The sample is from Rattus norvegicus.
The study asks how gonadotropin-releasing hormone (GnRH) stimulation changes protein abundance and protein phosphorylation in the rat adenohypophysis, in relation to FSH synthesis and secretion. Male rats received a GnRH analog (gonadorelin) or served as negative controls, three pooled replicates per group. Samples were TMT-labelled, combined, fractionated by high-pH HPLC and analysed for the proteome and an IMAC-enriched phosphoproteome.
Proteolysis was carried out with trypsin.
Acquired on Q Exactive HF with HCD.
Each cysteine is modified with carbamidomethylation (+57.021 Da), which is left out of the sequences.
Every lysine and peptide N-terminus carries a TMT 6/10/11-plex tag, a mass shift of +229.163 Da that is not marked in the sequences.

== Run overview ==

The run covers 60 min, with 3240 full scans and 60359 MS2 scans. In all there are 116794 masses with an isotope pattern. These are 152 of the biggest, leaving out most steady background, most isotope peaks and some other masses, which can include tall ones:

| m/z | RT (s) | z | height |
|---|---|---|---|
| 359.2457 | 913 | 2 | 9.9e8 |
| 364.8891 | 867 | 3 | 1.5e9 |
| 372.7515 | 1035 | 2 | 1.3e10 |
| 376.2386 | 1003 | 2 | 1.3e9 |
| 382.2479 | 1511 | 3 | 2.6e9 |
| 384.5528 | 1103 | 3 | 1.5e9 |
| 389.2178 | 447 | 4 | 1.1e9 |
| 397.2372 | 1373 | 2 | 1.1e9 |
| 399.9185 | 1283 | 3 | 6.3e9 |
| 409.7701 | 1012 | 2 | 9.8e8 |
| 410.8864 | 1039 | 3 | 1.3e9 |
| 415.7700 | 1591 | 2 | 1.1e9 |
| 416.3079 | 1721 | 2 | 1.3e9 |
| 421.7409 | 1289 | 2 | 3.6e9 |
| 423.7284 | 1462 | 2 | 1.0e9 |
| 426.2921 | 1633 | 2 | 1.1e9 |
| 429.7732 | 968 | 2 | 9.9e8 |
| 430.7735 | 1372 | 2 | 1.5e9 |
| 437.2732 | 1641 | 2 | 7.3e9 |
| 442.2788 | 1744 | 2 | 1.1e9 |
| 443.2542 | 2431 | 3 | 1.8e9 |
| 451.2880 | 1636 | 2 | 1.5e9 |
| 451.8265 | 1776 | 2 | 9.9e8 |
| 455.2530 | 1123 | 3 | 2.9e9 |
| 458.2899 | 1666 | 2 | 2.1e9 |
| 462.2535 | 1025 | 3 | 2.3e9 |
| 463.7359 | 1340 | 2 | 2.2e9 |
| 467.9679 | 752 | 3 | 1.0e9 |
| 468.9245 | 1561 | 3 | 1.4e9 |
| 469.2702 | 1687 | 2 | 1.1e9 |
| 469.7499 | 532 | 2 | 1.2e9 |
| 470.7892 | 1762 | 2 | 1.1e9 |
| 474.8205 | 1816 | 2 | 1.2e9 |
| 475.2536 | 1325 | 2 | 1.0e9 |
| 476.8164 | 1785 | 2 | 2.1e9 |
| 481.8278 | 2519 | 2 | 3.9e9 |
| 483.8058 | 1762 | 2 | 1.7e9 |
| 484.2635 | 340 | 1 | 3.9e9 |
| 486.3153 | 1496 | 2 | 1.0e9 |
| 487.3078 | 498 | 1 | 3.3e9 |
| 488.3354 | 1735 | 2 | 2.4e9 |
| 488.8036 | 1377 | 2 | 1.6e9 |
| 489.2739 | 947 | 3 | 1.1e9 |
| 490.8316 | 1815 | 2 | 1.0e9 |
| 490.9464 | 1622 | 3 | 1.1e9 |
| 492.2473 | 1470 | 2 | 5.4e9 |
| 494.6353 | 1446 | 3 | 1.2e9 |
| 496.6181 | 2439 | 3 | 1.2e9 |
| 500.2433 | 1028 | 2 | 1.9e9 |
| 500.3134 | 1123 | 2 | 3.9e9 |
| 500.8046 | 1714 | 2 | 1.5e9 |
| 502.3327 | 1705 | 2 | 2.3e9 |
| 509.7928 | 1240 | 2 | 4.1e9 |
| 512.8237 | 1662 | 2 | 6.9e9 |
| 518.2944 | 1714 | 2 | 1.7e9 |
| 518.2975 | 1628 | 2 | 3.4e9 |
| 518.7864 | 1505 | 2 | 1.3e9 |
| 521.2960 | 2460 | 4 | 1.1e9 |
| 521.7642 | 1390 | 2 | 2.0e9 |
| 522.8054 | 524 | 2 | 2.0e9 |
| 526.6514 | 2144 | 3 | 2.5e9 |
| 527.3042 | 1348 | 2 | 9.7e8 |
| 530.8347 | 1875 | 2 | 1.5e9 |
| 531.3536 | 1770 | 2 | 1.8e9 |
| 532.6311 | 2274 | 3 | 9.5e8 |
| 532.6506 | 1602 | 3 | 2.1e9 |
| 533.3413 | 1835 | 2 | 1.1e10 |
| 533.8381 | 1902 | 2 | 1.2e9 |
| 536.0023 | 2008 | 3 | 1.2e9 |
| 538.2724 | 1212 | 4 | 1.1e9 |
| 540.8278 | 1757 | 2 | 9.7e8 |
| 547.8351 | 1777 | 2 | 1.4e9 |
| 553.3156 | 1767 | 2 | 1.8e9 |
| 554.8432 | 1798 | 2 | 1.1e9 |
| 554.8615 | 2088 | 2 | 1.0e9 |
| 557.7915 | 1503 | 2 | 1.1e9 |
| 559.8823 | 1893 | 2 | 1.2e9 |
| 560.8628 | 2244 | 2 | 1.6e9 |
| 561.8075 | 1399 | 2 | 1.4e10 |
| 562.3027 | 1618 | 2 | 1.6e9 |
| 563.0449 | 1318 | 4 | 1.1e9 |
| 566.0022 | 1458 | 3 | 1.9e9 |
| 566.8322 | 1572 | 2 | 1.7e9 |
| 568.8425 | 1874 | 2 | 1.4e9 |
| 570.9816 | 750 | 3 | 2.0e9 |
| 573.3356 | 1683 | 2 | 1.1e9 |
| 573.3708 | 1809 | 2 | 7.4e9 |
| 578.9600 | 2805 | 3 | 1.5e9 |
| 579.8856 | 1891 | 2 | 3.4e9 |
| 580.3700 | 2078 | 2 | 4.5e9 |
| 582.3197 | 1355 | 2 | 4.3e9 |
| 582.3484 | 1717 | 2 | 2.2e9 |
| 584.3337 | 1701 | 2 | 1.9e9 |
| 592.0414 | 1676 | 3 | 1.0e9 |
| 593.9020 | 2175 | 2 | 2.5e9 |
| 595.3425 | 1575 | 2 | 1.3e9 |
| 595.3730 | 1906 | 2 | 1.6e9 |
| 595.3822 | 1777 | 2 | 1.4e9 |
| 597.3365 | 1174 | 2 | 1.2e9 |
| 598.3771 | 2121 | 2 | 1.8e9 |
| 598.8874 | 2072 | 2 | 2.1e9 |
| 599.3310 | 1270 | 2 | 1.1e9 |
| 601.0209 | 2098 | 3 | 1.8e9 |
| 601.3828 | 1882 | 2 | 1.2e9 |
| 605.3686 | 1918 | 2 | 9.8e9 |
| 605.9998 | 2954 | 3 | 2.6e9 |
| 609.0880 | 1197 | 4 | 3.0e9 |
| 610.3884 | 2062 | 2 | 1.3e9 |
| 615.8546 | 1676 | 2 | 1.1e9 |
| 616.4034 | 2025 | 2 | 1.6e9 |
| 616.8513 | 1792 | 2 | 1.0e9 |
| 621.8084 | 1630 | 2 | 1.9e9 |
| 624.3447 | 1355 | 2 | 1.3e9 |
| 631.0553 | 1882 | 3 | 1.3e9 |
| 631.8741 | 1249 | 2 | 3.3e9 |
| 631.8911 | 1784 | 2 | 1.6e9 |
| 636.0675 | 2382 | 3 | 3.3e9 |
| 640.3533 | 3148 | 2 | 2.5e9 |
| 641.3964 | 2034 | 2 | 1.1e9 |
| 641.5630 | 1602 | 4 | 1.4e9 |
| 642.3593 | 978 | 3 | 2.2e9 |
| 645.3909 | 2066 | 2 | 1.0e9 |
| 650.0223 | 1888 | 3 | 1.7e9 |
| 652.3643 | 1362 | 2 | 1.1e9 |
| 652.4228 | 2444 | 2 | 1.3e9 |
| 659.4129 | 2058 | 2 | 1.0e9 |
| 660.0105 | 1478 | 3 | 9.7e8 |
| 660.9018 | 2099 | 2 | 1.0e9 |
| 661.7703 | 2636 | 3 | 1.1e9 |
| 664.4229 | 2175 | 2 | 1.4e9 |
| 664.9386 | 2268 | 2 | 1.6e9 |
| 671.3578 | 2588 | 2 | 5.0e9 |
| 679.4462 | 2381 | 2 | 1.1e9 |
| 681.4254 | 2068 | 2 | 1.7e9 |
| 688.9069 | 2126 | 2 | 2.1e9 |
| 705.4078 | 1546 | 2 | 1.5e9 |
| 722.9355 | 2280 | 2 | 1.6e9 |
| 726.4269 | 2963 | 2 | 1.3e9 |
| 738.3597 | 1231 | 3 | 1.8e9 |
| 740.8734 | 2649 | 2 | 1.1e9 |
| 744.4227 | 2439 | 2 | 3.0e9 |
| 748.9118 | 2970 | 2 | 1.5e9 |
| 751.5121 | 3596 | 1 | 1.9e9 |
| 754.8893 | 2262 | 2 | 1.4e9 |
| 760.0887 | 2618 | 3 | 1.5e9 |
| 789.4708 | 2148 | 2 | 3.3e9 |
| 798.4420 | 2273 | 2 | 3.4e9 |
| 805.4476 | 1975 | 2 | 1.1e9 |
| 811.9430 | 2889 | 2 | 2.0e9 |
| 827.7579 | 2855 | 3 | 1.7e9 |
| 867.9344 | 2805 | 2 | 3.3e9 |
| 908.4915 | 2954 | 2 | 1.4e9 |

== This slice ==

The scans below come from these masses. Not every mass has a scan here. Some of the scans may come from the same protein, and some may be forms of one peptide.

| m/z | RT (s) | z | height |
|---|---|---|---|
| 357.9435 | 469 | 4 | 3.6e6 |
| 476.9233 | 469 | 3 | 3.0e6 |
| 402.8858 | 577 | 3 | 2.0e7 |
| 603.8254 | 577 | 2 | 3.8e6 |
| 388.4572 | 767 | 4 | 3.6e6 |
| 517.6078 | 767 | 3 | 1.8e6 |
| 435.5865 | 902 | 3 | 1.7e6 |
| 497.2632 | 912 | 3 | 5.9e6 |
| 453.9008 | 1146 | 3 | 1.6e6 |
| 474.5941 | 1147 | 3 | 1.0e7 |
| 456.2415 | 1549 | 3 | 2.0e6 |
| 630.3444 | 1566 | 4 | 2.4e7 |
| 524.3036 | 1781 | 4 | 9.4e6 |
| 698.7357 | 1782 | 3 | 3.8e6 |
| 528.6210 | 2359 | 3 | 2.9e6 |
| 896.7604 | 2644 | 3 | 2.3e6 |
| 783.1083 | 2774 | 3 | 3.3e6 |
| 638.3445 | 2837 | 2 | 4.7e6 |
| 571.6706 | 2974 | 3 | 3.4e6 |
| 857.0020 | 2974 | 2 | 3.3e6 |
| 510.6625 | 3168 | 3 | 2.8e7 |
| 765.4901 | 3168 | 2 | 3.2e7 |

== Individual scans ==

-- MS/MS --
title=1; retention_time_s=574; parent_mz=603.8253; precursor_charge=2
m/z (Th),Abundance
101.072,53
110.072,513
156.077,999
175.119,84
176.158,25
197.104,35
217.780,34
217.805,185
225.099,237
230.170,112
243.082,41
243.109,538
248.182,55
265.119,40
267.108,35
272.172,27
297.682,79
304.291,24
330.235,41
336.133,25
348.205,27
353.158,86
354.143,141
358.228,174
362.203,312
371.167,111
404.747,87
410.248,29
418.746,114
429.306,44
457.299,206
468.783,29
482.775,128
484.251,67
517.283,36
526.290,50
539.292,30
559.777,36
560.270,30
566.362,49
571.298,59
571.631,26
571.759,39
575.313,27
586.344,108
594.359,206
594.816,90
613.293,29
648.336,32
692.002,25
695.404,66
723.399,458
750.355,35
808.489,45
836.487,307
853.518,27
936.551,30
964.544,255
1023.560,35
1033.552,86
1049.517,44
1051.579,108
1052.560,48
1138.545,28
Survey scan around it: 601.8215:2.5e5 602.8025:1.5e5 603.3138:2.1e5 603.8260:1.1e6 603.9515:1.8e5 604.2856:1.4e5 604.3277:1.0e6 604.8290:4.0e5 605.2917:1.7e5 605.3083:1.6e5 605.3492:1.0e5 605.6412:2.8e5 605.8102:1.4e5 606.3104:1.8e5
Possible identities:
  QVHEIQSH (confident)
Assigned peaks:
imm(Q) 101.072
imm(H) 110.072
y1 156.077
y2-H2O 225.099
intact tag 230.170
y2 243.109
internal HE 267.108
a1 330.235
y3-H2O 353.158
y3-NH3 354.143
b1 358.228
b4++ 362.203
y3 371.167
b5++ 418.746
a2 429.306
b2 457.299
b6++ 482.775
y4 484.251
b7-H2O++ 517.283
b7++ 526.290
a3 566.362
b3 594.359
p-H2O++ 594.816
y5 613.293
a4 695.404
b4 723.399
y6 750.355
a5 808.489
b5 836.487
a6 936.551
b6 964.544
b7 1051.579

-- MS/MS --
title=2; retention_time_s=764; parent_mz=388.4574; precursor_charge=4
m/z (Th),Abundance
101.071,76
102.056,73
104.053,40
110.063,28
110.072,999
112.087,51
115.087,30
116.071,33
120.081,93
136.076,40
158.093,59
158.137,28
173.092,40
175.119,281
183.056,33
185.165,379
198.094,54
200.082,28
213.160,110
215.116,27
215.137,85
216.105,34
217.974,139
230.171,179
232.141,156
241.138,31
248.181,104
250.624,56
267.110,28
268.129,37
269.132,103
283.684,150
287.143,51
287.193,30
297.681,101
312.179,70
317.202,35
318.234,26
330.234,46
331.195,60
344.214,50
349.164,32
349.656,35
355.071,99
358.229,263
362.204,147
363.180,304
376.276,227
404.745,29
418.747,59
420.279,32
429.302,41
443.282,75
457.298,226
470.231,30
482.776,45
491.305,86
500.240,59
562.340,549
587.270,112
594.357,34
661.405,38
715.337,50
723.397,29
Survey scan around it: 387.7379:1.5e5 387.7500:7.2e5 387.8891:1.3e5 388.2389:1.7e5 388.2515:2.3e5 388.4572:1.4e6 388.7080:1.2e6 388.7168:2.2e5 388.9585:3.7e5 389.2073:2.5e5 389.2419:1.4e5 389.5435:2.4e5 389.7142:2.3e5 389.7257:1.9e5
Against scan 1, this peptide measures about 344.16 Da heavier. Recurring here: that scan's b1, b2, b3, b4, b4++, b5++ and b6++. Moved by the same mass: that scan's y1 to 500.240 (y4 here), y2 to 587.270 (y5 here), y3 to 715.337 (y6 here).
Possible identities:
  QVHEIQSHMGR (confident)
Assigned peaks:
imm(Q) 101.071
imm(E) 102.056
imm(M) 104.053
imm(H) 110.072
imm(R-NH3) 112.087
y1-NH3 158.093
y1 175.119
y2-NH3 215.116
intact tag 230.171
y2 232.141
y4++ 250.624
internal HE 267.110
b3++ 297.681
a1 330.234
y6-H2O++ 349.164
y6-NH3++ 349.656
b1 358.229
b4++ 362.204
y3 363.180
b5++ 418.747
a2 429.302
b2 457.298
y8-H2O++ 470.231
b6++ 482.776
y4 500.240
y5 587.270
b3 594.357
y6 715.337
b4 723.397

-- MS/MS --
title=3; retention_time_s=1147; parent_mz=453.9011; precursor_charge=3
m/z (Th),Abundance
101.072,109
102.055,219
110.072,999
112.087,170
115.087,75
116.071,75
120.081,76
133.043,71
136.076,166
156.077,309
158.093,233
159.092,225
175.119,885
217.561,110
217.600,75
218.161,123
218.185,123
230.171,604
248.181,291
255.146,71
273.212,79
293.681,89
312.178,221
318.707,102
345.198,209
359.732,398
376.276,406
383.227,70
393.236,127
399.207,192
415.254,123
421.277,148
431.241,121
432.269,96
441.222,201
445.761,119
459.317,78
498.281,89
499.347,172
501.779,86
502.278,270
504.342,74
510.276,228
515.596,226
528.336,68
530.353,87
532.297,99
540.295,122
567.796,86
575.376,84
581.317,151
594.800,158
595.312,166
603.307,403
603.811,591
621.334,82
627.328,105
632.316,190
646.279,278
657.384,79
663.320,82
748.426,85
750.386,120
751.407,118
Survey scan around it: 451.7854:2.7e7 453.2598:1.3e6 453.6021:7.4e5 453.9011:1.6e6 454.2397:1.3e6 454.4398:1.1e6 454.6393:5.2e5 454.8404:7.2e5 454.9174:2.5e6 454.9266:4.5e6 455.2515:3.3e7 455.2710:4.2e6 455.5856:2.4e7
Possible identities:
  WSETSVEHR (confident)
Assigned peaks:
imm(E) 102.055
imm(H) 110.072
imm(R-NH3) 112.087
y1-NH3 158.093
imm(W) 159.092
y1 175.119
intact tag 230.171
y2 312.178
y3 441.222
y4 540.295
y5 627.328
b3 632.316

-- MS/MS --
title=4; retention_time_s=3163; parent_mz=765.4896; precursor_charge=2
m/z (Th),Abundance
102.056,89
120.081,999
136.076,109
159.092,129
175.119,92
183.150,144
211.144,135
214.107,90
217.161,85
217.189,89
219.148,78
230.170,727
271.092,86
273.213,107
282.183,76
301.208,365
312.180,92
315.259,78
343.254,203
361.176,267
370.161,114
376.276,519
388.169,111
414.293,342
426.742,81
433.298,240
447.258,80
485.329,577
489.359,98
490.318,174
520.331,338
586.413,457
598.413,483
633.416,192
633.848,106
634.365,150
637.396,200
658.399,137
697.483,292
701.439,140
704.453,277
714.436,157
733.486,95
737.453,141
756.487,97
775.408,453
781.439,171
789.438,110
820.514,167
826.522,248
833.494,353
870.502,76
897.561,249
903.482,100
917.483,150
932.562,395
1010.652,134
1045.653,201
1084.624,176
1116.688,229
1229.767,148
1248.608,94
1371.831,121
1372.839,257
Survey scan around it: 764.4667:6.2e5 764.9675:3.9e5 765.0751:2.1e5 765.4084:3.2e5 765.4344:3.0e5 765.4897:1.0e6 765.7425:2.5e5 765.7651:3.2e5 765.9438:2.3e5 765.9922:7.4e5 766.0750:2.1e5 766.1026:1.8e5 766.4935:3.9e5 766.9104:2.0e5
Possible identities:
  LAALVLQESK (confident)
Assigned peaks:
imm(E) 102.056
intact tag 230.170
a1 315.259
b1 343.254
y1 376.276
b2 414.293
b3 485.329
b4 598.413
b5 697.483
p-H2O++ 756.487
y5 833.494
y6 932.562
y7 1045.653
y8 1116.688

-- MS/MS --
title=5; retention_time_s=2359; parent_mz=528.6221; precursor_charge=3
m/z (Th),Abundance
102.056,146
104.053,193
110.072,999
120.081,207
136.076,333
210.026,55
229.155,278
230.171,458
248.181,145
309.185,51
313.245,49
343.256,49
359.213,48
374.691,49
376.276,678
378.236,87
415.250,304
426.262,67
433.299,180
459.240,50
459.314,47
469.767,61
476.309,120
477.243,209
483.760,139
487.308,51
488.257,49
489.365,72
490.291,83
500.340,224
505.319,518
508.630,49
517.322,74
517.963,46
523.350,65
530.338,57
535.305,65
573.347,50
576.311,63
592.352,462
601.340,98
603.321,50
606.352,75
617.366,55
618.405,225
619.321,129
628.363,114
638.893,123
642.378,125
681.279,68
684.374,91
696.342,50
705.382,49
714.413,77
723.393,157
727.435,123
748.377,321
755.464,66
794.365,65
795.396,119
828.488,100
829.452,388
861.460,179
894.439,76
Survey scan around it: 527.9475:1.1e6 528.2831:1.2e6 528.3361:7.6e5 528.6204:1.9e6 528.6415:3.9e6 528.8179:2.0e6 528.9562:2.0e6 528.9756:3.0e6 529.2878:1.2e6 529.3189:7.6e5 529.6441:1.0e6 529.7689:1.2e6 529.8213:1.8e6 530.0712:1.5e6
Possible identities:
  LM[Oxidation]EEIMSEK (confident)
Assigned peaks:
imm(E) 102.056
imm(M) 104.053
intact tag 230.171
b1 343.256
y1 376.276
y2-H2O 487.308
b2 490.291
y2 505.319
y3 592.352
b4-CH4SO 684.374
y4-H2O 705.382
y4 723.393
b4 748.377
b5 861.460

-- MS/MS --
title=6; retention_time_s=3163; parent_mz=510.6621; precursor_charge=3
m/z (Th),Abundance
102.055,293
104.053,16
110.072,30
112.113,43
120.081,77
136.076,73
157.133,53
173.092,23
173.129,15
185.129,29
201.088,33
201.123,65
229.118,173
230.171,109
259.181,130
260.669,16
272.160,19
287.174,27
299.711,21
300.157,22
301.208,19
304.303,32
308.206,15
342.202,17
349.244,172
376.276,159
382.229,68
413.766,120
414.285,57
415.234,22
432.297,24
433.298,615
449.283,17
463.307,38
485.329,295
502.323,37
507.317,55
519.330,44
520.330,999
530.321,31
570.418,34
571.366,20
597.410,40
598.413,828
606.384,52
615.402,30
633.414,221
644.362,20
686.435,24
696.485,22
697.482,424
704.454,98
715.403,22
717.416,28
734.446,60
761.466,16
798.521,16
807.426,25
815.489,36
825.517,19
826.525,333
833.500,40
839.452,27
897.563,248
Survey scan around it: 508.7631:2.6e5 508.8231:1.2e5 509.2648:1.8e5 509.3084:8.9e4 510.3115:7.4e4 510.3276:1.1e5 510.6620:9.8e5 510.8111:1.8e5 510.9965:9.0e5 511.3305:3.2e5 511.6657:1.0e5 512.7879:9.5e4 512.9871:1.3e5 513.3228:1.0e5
The same neutral mass as scan 4, at another charge and at about the same time. The peaks in common include that scan's b3, b4, b5, y1 and y5.
Possible identities:
  LAALVLQESK (confident)
Assigned peaks:
imm(E) 102.055
intact tag 230.171
y1 376.276
y2 463.307
b3 485.329
a4 570.418
b4 598.413
b5 697.482
y5-H2O 815.489
y5 833.500

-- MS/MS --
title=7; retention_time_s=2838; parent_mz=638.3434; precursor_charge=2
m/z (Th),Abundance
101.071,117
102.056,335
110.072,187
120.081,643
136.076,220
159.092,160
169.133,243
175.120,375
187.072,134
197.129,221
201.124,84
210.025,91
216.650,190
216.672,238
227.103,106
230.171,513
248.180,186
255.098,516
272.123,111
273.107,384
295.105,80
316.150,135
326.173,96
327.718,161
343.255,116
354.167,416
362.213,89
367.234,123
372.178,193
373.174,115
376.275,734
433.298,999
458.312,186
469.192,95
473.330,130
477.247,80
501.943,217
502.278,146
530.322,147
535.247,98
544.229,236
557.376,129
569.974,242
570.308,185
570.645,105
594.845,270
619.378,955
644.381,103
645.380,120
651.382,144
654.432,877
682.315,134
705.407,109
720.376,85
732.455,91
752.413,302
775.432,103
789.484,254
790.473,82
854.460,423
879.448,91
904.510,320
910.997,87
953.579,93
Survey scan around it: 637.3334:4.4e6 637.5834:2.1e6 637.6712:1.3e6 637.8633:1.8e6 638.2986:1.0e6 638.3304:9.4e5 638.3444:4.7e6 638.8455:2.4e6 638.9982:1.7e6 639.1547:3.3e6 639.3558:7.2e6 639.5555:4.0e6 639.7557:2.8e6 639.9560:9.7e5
Possible identities: none found

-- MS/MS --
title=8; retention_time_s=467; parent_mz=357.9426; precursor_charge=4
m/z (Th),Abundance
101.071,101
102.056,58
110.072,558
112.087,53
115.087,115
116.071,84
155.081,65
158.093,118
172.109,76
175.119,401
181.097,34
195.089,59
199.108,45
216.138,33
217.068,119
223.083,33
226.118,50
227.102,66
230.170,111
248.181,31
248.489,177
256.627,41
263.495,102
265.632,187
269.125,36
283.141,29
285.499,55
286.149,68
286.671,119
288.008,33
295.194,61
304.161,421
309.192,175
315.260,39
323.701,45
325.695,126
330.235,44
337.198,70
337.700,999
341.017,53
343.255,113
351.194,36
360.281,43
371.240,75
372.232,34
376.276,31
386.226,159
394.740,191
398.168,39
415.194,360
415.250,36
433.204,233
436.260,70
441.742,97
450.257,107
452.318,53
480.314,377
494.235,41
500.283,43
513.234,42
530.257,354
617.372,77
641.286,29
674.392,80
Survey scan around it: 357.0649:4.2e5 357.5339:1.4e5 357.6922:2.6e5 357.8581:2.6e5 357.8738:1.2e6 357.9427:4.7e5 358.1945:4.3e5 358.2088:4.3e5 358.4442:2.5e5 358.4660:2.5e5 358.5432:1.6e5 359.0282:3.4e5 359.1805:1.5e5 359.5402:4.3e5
Possible identities:
  LHHGPQPEER (fairly confident)
Assigned peaks:
imm(Q) 101.071
imm(E) 102.056
imm(H) 110.072
imm(R-NH3) 112.087
internal GP 155.081
y1-NH3 158.093
y1 175.119
internal HG 195.089
internal PE-CO 199.108
internal PQ 226.118
internal PE 227.102
intact tag 230.170
y4-H2O++ 256.627
y4++ 265.632
internal GPQ 283.141
y2-H2O 286.149
y2 304.161
b3++ 309.192
a1 315.260
b4++ 337.700
b1 343.255
b5++ 386.226
y3-H2O 415.194
y3 433.204
b6-NH3++ 441.742
b6++ 450.257
a2 452.318
b2 480.314
y4-NH3 513.234
y4 530.257
b3 617.372
y5-NH3 641.286
b4 674.392

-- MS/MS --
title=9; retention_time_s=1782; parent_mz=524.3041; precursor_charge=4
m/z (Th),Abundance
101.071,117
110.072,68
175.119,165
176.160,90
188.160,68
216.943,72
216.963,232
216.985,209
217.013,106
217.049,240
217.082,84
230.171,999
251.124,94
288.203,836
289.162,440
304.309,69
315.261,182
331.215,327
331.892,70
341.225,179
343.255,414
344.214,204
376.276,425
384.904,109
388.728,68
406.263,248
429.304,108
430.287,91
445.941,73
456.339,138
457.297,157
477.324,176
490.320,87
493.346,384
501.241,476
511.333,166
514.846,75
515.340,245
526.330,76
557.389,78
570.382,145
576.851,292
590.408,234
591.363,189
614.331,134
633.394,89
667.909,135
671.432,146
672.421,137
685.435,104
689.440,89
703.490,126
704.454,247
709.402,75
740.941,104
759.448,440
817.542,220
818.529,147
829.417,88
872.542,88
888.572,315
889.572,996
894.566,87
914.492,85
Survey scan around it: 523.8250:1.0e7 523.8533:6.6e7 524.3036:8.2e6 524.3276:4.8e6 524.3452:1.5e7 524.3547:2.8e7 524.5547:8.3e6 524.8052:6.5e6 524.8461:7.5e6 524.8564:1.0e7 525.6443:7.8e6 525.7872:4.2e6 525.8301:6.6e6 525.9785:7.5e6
Possible identities:
  SHKPLMLSQLPDNR (confident)
Assigned peaks:
imm(Q) 101.071
imm(H) 110.072
y1 175.119
intact tag 230.171
y4++ 251.124
y2 289.162
b5+++ 341.225
b6+++ 384.904
b3++ 406.263
y4 501.241
b5++ 511.333
b6++ 576.851
y5 614.331
b7++ 633.394
b8-H2O++ 667.909
b9++ 740.941
y7 829.417

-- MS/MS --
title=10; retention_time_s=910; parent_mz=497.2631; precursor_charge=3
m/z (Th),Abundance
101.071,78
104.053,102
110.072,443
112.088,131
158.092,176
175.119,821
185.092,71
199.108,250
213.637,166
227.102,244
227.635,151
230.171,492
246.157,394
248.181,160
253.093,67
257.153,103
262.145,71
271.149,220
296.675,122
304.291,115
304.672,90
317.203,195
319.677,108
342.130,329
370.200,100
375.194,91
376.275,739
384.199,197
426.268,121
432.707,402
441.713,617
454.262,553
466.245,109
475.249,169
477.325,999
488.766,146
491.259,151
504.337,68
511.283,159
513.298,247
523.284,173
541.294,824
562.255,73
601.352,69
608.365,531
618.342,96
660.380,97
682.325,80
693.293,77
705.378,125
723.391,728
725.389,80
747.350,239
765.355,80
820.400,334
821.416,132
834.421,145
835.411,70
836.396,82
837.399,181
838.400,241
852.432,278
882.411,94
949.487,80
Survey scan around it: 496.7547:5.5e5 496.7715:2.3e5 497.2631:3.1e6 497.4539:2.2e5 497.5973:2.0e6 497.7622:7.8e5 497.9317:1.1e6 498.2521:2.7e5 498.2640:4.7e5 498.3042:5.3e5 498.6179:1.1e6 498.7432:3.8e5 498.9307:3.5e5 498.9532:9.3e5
Possible identities:
  SHSPEDMTK (confident)
Assigned peaks:
imm(M) 104.053
imm(H) 110.072
internal SP 185.092
internal PE-CO 199.108
internal PE 227.102
b2++ 227.635
intact tag 230.171
b3-H2O++ 262.145
b3++ 271.149
b1 317.203
b4++ 319.677
internal PED 342.130
b5-H2O++ 375.194
y1 376.275
b5++ 384.199
a2 426.268
b6-H2O++ 432.707
b6++ 441.713
b2 454.262
y6-H2O++ 466.245
y6++ 475.249
y2 477.325
p-H2O+++ 491.259
a3 513.298
b3-H2O 523.284
b3 541.294
y3 608.365
y4-H2O 705.378
y4 723.391
y5-H2O 834.421
y5-NH3 835.411
y5 852.432
b6 882.411
y6 949.487

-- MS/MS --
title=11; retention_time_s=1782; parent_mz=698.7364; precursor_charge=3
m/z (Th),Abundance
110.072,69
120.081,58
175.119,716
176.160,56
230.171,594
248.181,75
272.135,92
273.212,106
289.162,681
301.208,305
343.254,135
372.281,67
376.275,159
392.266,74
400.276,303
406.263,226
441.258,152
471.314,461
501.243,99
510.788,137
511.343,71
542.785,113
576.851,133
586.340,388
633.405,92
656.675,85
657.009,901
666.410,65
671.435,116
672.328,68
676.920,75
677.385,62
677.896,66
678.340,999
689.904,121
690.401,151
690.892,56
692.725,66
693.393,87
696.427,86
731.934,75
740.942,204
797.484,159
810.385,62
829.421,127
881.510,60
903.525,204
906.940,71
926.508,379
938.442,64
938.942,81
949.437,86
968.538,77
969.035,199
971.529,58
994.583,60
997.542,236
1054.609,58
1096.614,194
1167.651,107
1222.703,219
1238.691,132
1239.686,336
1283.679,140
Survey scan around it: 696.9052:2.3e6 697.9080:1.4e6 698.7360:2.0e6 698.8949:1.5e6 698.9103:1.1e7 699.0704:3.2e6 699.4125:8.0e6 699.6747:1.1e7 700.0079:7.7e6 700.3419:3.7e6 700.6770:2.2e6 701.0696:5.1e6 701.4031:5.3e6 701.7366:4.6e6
Same neutral mass as scan 9, at another charge and at about the same time. Shared peaks include scan 9's b3++, b6++, b9++, y1, y2, y4 and y7.
Possible identities:
  SHKPLMLSQLPDNR (confident)
Assigned peaks:
imm(H) 110.072
y1 175.119
intact tag 230.171
y2-NH3 272.135
y2 289.162
b3++ 406.263
y4 501.243
b6++ 576.851
b8++ 676.920
p-H2O+++ 692.725
b9-H2O++ 731.934
b9++ 740.942
b10++ 797.484
y7 829.421
b12++ 903.525
y11 1283.679
Likely also present: AVAPQQGLLDR, 2+, precursor 698.91. Ions: b2 400.276, b3 471.314, b5 696.427, b7 881.510, y8 926.508, y9 997.542, y10 1096.614, b10 1222.703

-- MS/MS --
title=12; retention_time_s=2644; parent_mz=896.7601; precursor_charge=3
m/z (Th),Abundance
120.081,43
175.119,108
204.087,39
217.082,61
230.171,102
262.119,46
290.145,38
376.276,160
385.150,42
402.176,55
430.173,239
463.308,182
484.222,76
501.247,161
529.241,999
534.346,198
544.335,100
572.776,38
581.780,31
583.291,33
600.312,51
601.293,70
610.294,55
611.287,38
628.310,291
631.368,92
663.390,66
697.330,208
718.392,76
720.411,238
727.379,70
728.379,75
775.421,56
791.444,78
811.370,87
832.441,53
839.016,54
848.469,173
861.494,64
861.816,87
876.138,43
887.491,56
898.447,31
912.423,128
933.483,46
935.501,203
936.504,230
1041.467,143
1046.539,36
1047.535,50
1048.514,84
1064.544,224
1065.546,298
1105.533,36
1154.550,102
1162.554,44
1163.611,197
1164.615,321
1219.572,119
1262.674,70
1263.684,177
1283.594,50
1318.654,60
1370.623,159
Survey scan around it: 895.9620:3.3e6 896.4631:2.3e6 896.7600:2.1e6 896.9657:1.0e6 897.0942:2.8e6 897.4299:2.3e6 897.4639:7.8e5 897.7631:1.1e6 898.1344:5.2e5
Possible identities:
  GSGLSSGGTDGGGVSELETNPFYDR (confident)
Assigned peaks:
imm(F) 120.081
y1 175.119
intact tag 230.171
y2 290.145
b4 544.335
b5 631.368
y5 697.330
b6 718.392
b7 775.421
y6 811.370
b8 832.441
y7 912.423
b9 933.483
y8 1041.467
b10 1048.514
b11 1105.533
y9 1154.550
b12 1162.554
b13 1219.572
y10 1283.594
b14 1318.654
y11 1370.623

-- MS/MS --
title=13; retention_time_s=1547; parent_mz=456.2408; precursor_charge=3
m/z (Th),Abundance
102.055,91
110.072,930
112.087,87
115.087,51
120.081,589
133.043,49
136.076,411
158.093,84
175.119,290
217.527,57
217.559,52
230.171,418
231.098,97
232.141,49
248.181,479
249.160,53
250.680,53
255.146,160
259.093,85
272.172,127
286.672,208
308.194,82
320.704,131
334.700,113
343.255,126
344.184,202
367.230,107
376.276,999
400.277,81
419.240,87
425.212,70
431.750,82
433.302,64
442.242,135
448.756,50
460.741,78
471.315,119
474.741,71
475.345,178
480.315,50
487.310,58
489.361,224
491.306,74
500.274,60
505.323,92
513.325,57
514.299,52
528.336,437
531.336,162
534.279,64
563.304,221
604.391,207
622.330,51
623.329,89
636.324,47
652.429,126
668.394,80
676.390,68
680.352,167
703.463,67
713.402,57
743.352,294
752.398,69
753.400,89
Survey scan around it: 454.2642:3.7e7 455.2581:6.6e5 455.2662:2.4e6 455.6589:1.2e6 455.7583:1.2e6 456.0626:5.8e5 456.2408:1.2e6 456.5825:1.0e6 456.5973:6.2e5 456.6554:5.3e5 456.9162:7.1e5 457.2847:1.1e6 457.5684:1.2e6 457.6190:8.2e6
Possible identities:
  RADDGGFFPR (confident)
Assigned peaks:
imm(R-NH3) 112.087
imm(F) 120.081
y1-NH3 158.093
y1 175.119
intact tag 230.171
y2-NH3 255.146
y2 272.172
b3++ 286.672
b4++ 344.184
y3 419.240
b7++ 474.741
y5 623.329
y6 680.352

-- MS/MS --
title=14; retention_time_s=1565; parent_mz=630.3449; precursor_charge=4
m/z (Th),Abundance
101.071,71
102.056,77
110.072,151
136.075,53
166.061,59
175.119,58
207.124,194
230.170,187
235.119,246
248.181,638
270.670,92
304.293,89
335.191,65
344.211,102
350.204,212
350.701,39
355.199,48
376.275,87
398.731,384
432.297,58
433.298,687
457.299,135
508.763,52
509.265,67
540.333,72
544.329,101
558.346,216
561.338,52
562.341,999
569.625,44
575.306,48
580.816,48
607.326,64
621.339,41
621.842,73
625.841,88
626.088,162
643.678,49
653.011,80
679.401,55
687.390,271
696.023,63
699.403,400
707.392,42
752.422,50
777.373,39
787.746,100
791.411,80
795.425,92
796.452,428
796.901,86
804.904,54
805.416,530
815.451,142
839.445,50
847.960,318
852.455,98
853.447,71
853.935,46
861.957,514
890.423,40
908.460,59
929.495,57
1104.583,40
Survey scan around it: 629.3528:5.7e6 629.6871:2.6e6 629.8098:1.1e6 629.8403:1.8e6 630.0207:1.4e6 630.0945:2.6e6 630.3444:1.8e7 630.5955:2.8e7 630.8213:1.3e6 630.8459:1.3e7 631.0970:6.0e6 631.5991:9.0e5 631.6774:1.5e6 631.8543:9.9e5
Possible identities: no peptide assigned

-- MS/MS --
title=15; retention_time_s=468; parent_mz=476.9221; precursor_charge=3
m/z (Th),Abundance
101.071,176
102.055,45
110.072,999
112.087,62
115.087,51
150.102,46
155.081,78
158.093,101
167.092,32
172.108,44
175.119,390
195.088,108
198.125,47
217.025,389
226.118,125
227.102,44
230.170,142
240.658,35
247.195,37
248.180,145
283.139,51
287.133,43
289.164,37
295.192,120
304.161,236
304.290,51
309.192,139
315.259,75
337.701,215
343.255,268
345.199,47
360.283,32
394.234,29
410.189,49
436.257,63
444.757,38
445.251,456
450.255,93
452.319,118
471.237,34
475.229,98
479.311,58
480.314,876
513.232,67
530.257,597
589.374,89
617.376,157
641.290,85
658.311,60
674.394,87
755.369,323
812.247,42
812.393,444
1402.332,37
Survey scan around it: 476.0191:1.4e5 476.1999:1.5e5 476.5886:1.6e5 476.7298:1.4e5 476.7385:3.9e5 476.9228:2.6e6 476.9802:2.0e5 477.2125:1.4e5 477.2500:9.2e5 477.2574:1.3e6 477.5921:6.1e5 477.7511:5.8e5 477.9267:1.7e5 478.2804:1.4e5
The same neutral mass as scan 8, in a different charge state and at about the same time. Recurring here: that scan's b3, b3++, b4, b4++, b6++, y1, y2 and y4.
Possible identities:
  LHHGPQPEER (confident)
Assigned peaks:
imm(Q) 101.071
imm(E) 102.055
imm(H) 110.072
imm(R-NH3) 112.087
internal GP 155.081
y1-NH3 158.093
internal HG-CO 167.092
y1 175.119
internal HG 195.088
internal PQ-CO 198.125
internal PQ 226.118
internal PE 227.102
intact tag 230.170
b2++ 240.658
internal GPQ 283.139
y2-NH3 287.133
y2 304.161
b3++ 309.192
a1 315.259
b4++ 337.701
b1 343.255
b6++ 450.255
a2 452.319
y8++ 475.229
b2 480.314
y4-NH3 513.232
y4 530.257
a3 589.374
b3 617.376
y5-NH3 641.290
y5 658.311
b4 674.394
y6 755.369
y7 812.393

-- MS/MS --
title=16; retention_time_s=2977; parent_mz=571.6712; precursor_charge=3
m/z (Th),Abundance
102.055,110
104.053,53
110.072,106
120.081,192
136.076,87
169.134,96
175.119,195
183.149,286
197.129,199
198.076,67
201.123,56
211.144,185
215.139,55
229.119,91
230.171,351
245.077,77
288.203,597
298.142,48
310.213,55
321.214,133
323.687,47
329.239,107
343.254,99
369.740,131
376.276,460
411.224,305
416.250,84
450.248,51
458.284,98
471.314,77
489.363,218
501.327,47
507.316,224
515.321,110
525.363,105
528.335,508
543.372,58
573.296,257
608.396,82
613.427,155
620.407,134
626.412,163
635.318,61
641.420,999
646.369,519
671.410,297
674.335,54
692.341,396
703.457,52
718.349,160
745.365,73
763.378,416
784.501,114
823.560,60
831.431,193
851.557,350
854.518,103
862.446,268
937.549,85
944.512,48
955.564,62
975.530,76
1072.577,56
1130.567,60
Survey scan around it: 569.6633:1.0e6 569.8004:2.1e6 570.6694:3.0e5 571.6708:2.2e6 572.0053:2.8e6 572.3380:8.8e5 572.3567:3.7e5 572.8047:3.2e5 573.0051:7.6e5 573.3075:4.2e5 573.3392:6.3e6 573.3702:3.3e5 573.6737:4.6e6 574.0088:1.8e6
Possible identities:
  LQGLPIVAGTMDIR (confident)
Assigned peaks:
imm(M) 104.053
y1 175.119
intact tag 230.171
y2 288.203
internal PIV 310.213
b1 343.254
b2 471.314
b3 528.335
a4 613.427
y5 635.318
b4 641.420
y6-H2O 674.335
y6 692.341
y7-H2O 745.365
y7 763.378
a6 823.560
b6 851.557
y8 862.446
y9 975.530
y10 1072.577

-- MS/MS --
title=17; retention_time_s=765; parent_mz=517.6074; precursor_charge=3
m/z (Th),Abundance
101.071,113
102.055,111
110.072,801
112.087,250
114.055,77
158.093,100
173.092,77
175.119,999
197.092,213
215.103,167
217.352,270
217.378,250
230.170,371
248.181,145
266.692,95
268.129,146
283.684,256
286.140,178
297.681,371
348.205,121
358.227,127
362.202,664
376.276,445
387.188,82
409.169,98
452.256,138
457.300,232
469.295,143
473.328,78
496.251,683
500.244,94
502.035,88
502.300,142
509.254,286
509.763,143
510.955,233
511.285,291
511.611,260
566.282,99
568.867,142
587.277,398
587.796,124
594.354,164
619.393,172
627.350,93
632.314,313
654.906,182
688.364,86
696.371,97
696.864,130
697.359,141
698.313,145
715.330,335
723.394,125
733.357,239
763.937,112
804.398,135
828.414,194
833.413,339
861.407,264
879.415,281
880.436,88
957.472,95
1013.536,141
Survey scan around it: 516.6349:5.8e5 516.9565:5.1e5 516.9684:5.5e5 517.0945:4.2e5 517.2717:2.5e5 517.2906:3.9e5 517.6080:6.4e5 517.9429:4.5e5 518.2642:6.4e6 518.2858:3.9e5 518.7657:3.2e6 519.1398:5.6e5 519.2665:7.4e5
The same neutral mass as scan 2, at another charge and at about the same time. Shared peaks include scan 2's b3, b3++, b4, b4++, y1, y4, y5 and y6.
Possible identities:
  QVHEIQSHMGR (confident)
Assigned peaks:
imm(Q) 101.071
imm(E) 102.055
imm(H) 110.072
imm(R-NH3) 112.087
y1-NH3 158.093
y1 175.119
intact tag 230.170
b3++ 297.681
b1 358.227
b4++ 362.202
b2 457.300
y4 500.244
p-H2O+++ 511.611
y5 587.277
b3 594.354
y6-NH3 698.313
y6 715.330
b4 723.394
y7 828.414
y8 957.472

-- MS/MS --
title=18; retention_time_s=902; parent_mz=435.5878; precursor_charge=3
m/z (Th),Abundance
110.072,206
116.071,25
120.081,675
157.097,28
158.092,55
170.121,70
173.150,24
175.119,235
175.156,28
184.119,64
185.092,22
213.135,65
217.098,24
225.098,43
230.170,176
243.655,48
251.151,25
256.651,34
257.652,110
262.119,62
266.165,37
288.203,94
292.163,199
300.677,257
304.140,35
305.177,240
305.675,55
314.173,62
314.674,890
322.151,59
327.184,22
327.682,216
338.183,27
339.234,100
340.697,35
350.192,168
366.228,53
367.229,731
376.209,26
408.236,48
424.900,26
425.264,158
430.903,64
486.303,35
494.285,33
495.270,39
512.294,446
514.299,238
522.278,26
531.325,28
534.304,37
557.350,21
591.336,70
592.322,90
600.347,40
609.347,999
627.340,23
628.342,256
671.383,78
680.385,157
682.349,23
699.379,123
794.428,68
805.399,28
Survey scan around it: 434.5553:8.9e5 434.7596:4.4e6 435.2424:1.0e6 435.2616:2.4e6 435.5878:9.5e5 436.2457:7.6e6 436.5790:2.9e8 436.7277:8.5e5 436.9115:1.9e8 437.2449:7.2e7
Possible identities: none found
A peptide near this m/z would explain some peaks: HFNAPSHIR, 3+, precursor 436.58. Ions: y1 175.119, y2 288.203, y3 425.264, y4 512.294, b2 514.299, y5 609.347, b3 628.342, y6 680.385, b4 699.379, y7 794.428

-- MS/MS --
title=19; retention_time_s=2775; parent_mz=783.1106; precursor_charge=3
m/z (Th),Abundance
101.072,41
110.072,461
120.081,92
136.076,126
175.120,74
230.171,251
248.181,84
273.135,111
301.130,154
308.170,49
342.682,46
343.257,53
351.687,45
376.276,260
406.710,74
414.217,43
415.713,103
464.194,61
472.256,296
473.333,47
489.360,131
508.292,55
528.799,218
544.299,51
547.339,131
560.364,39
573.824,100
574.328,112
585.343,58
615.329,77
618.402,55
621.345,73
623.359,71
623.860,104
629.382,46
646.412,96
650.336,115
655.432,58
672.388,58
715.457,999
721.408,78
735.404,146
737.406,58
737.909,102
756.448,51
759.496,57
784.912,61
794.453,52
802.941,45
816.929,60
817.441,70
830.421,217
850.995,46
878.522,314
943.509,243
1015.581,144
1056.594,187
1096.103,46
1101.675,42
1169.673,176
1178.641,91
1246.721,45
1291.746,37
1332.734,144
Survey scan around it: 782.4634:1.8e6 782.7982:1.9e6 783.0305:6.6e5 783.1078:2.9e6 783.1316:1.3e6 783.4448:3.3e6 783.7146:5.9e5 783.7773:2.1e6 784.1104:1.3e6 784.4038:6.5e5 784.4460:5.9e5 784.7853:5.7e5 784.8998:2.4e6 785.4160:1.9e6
Possible identities:
  GDAAASQLILYHYPELK (confident)
Assigned peaks:
imm(Q) 101.072
imm(H) 110.072
imm(Y) 136.076
intact tag 230.171
internal YH-CO 273.135
internal YH 301.130
y1 376.276
internal LYH 414.217
internal YHY 464.194
y2 489.360
y6++ 508.292
b4 544.299
b5 615.329
y3 618.402
y4 715.457
b12++ 735.404
b13++ 816.929
b7 830.421
y5 878.522
b8 943.509
y6 1015.581
b9 1056.594
b10 1169.673
y7 1178.641
y8 1291.746
b11 1332.734

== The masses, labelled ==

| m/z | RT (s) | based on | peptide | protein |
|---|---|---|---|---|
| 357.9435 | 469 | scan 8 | LHHGPQPEER | Malsu1 |
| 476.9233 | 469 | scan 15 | LHHGPQPEER | Malsu1 |
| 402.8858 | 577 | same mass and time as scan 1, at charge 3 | QVHEIQSH | Gosr2 |
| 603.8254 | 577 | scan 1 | QVHEIQSH | Gosr2 |
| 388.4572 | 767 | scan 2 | QVHEIQSHMGR | Gosr2 |
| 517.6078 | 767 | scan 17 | QVHEIQSHMGR | Gosr2 |
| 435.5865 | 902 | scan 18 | unassigned | - |
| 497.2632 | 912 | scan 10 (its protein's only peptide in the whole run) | SHSPEDMTK | Abhd13 (rests on one peptide) |
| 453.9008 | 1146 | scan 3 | WSETSVEHR | Tm9sf1 |
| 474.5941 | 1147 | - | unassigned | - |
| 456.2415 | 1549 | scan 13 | RADDGGFFPR | Tm9sf1 |
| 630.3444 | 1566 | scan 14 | unassigned | - |
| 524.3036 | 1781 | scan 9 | SHKPLMLSQLPDNR | Rab33b |
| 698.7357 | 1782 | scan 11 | SHKPLMLSQLPDNR | Rab33b |
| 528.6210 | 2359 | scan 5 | LM[Oxidation]EEIMSEK | Ddx5 |
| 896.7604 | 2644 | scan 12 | GSGLSSGGTDGGGVSELETNPFYDR | Atpaf1 |
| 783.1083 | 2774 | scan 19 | GDAAASQLILYHYPELK | Atpaf1 |
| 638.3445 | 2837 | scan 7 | unassigned | - |
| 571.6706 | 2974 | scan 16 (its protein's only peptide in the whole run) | LQGLPIVAGTMDIR | Rbm12 (rests on one peptide) |
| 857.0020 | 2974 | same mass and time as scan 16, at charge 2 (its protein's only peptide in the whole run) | LQGLPIVAGTMDIR | Rbm12 (rests on one peptide) |
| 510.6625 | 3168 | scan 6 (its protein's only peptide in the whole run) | LAALVLQESK | Frmd4b (rests on one peptide) |
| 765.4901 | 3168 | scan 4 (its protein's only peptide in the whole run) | LAALVLQESK | Frmd4b (rests on one peptide) |

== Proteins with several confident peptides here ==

- Scans 1, 2 and 17: 2 peptides of Golgi SNAP receptor complex member 2 (Gosr2, O35165). These scans cover residues 11-21 of its 212 residues.
- Scans 3 and 13: 2 peptides of Transmembrane 9 superfamily member 1 (Tm9sf1, Q66HF2). These scans cover residues 208-216 and 221-230 of its 589 residues.
- Scans 12 and 19: 2 peptides of ATP synthase mitochondrial F1 complex assembly factor 1 (Predicted), isoform CRA_a (Atpaf1, A6JZ48). These scans cover residues 75-99 and 251-267 of its 348 residues.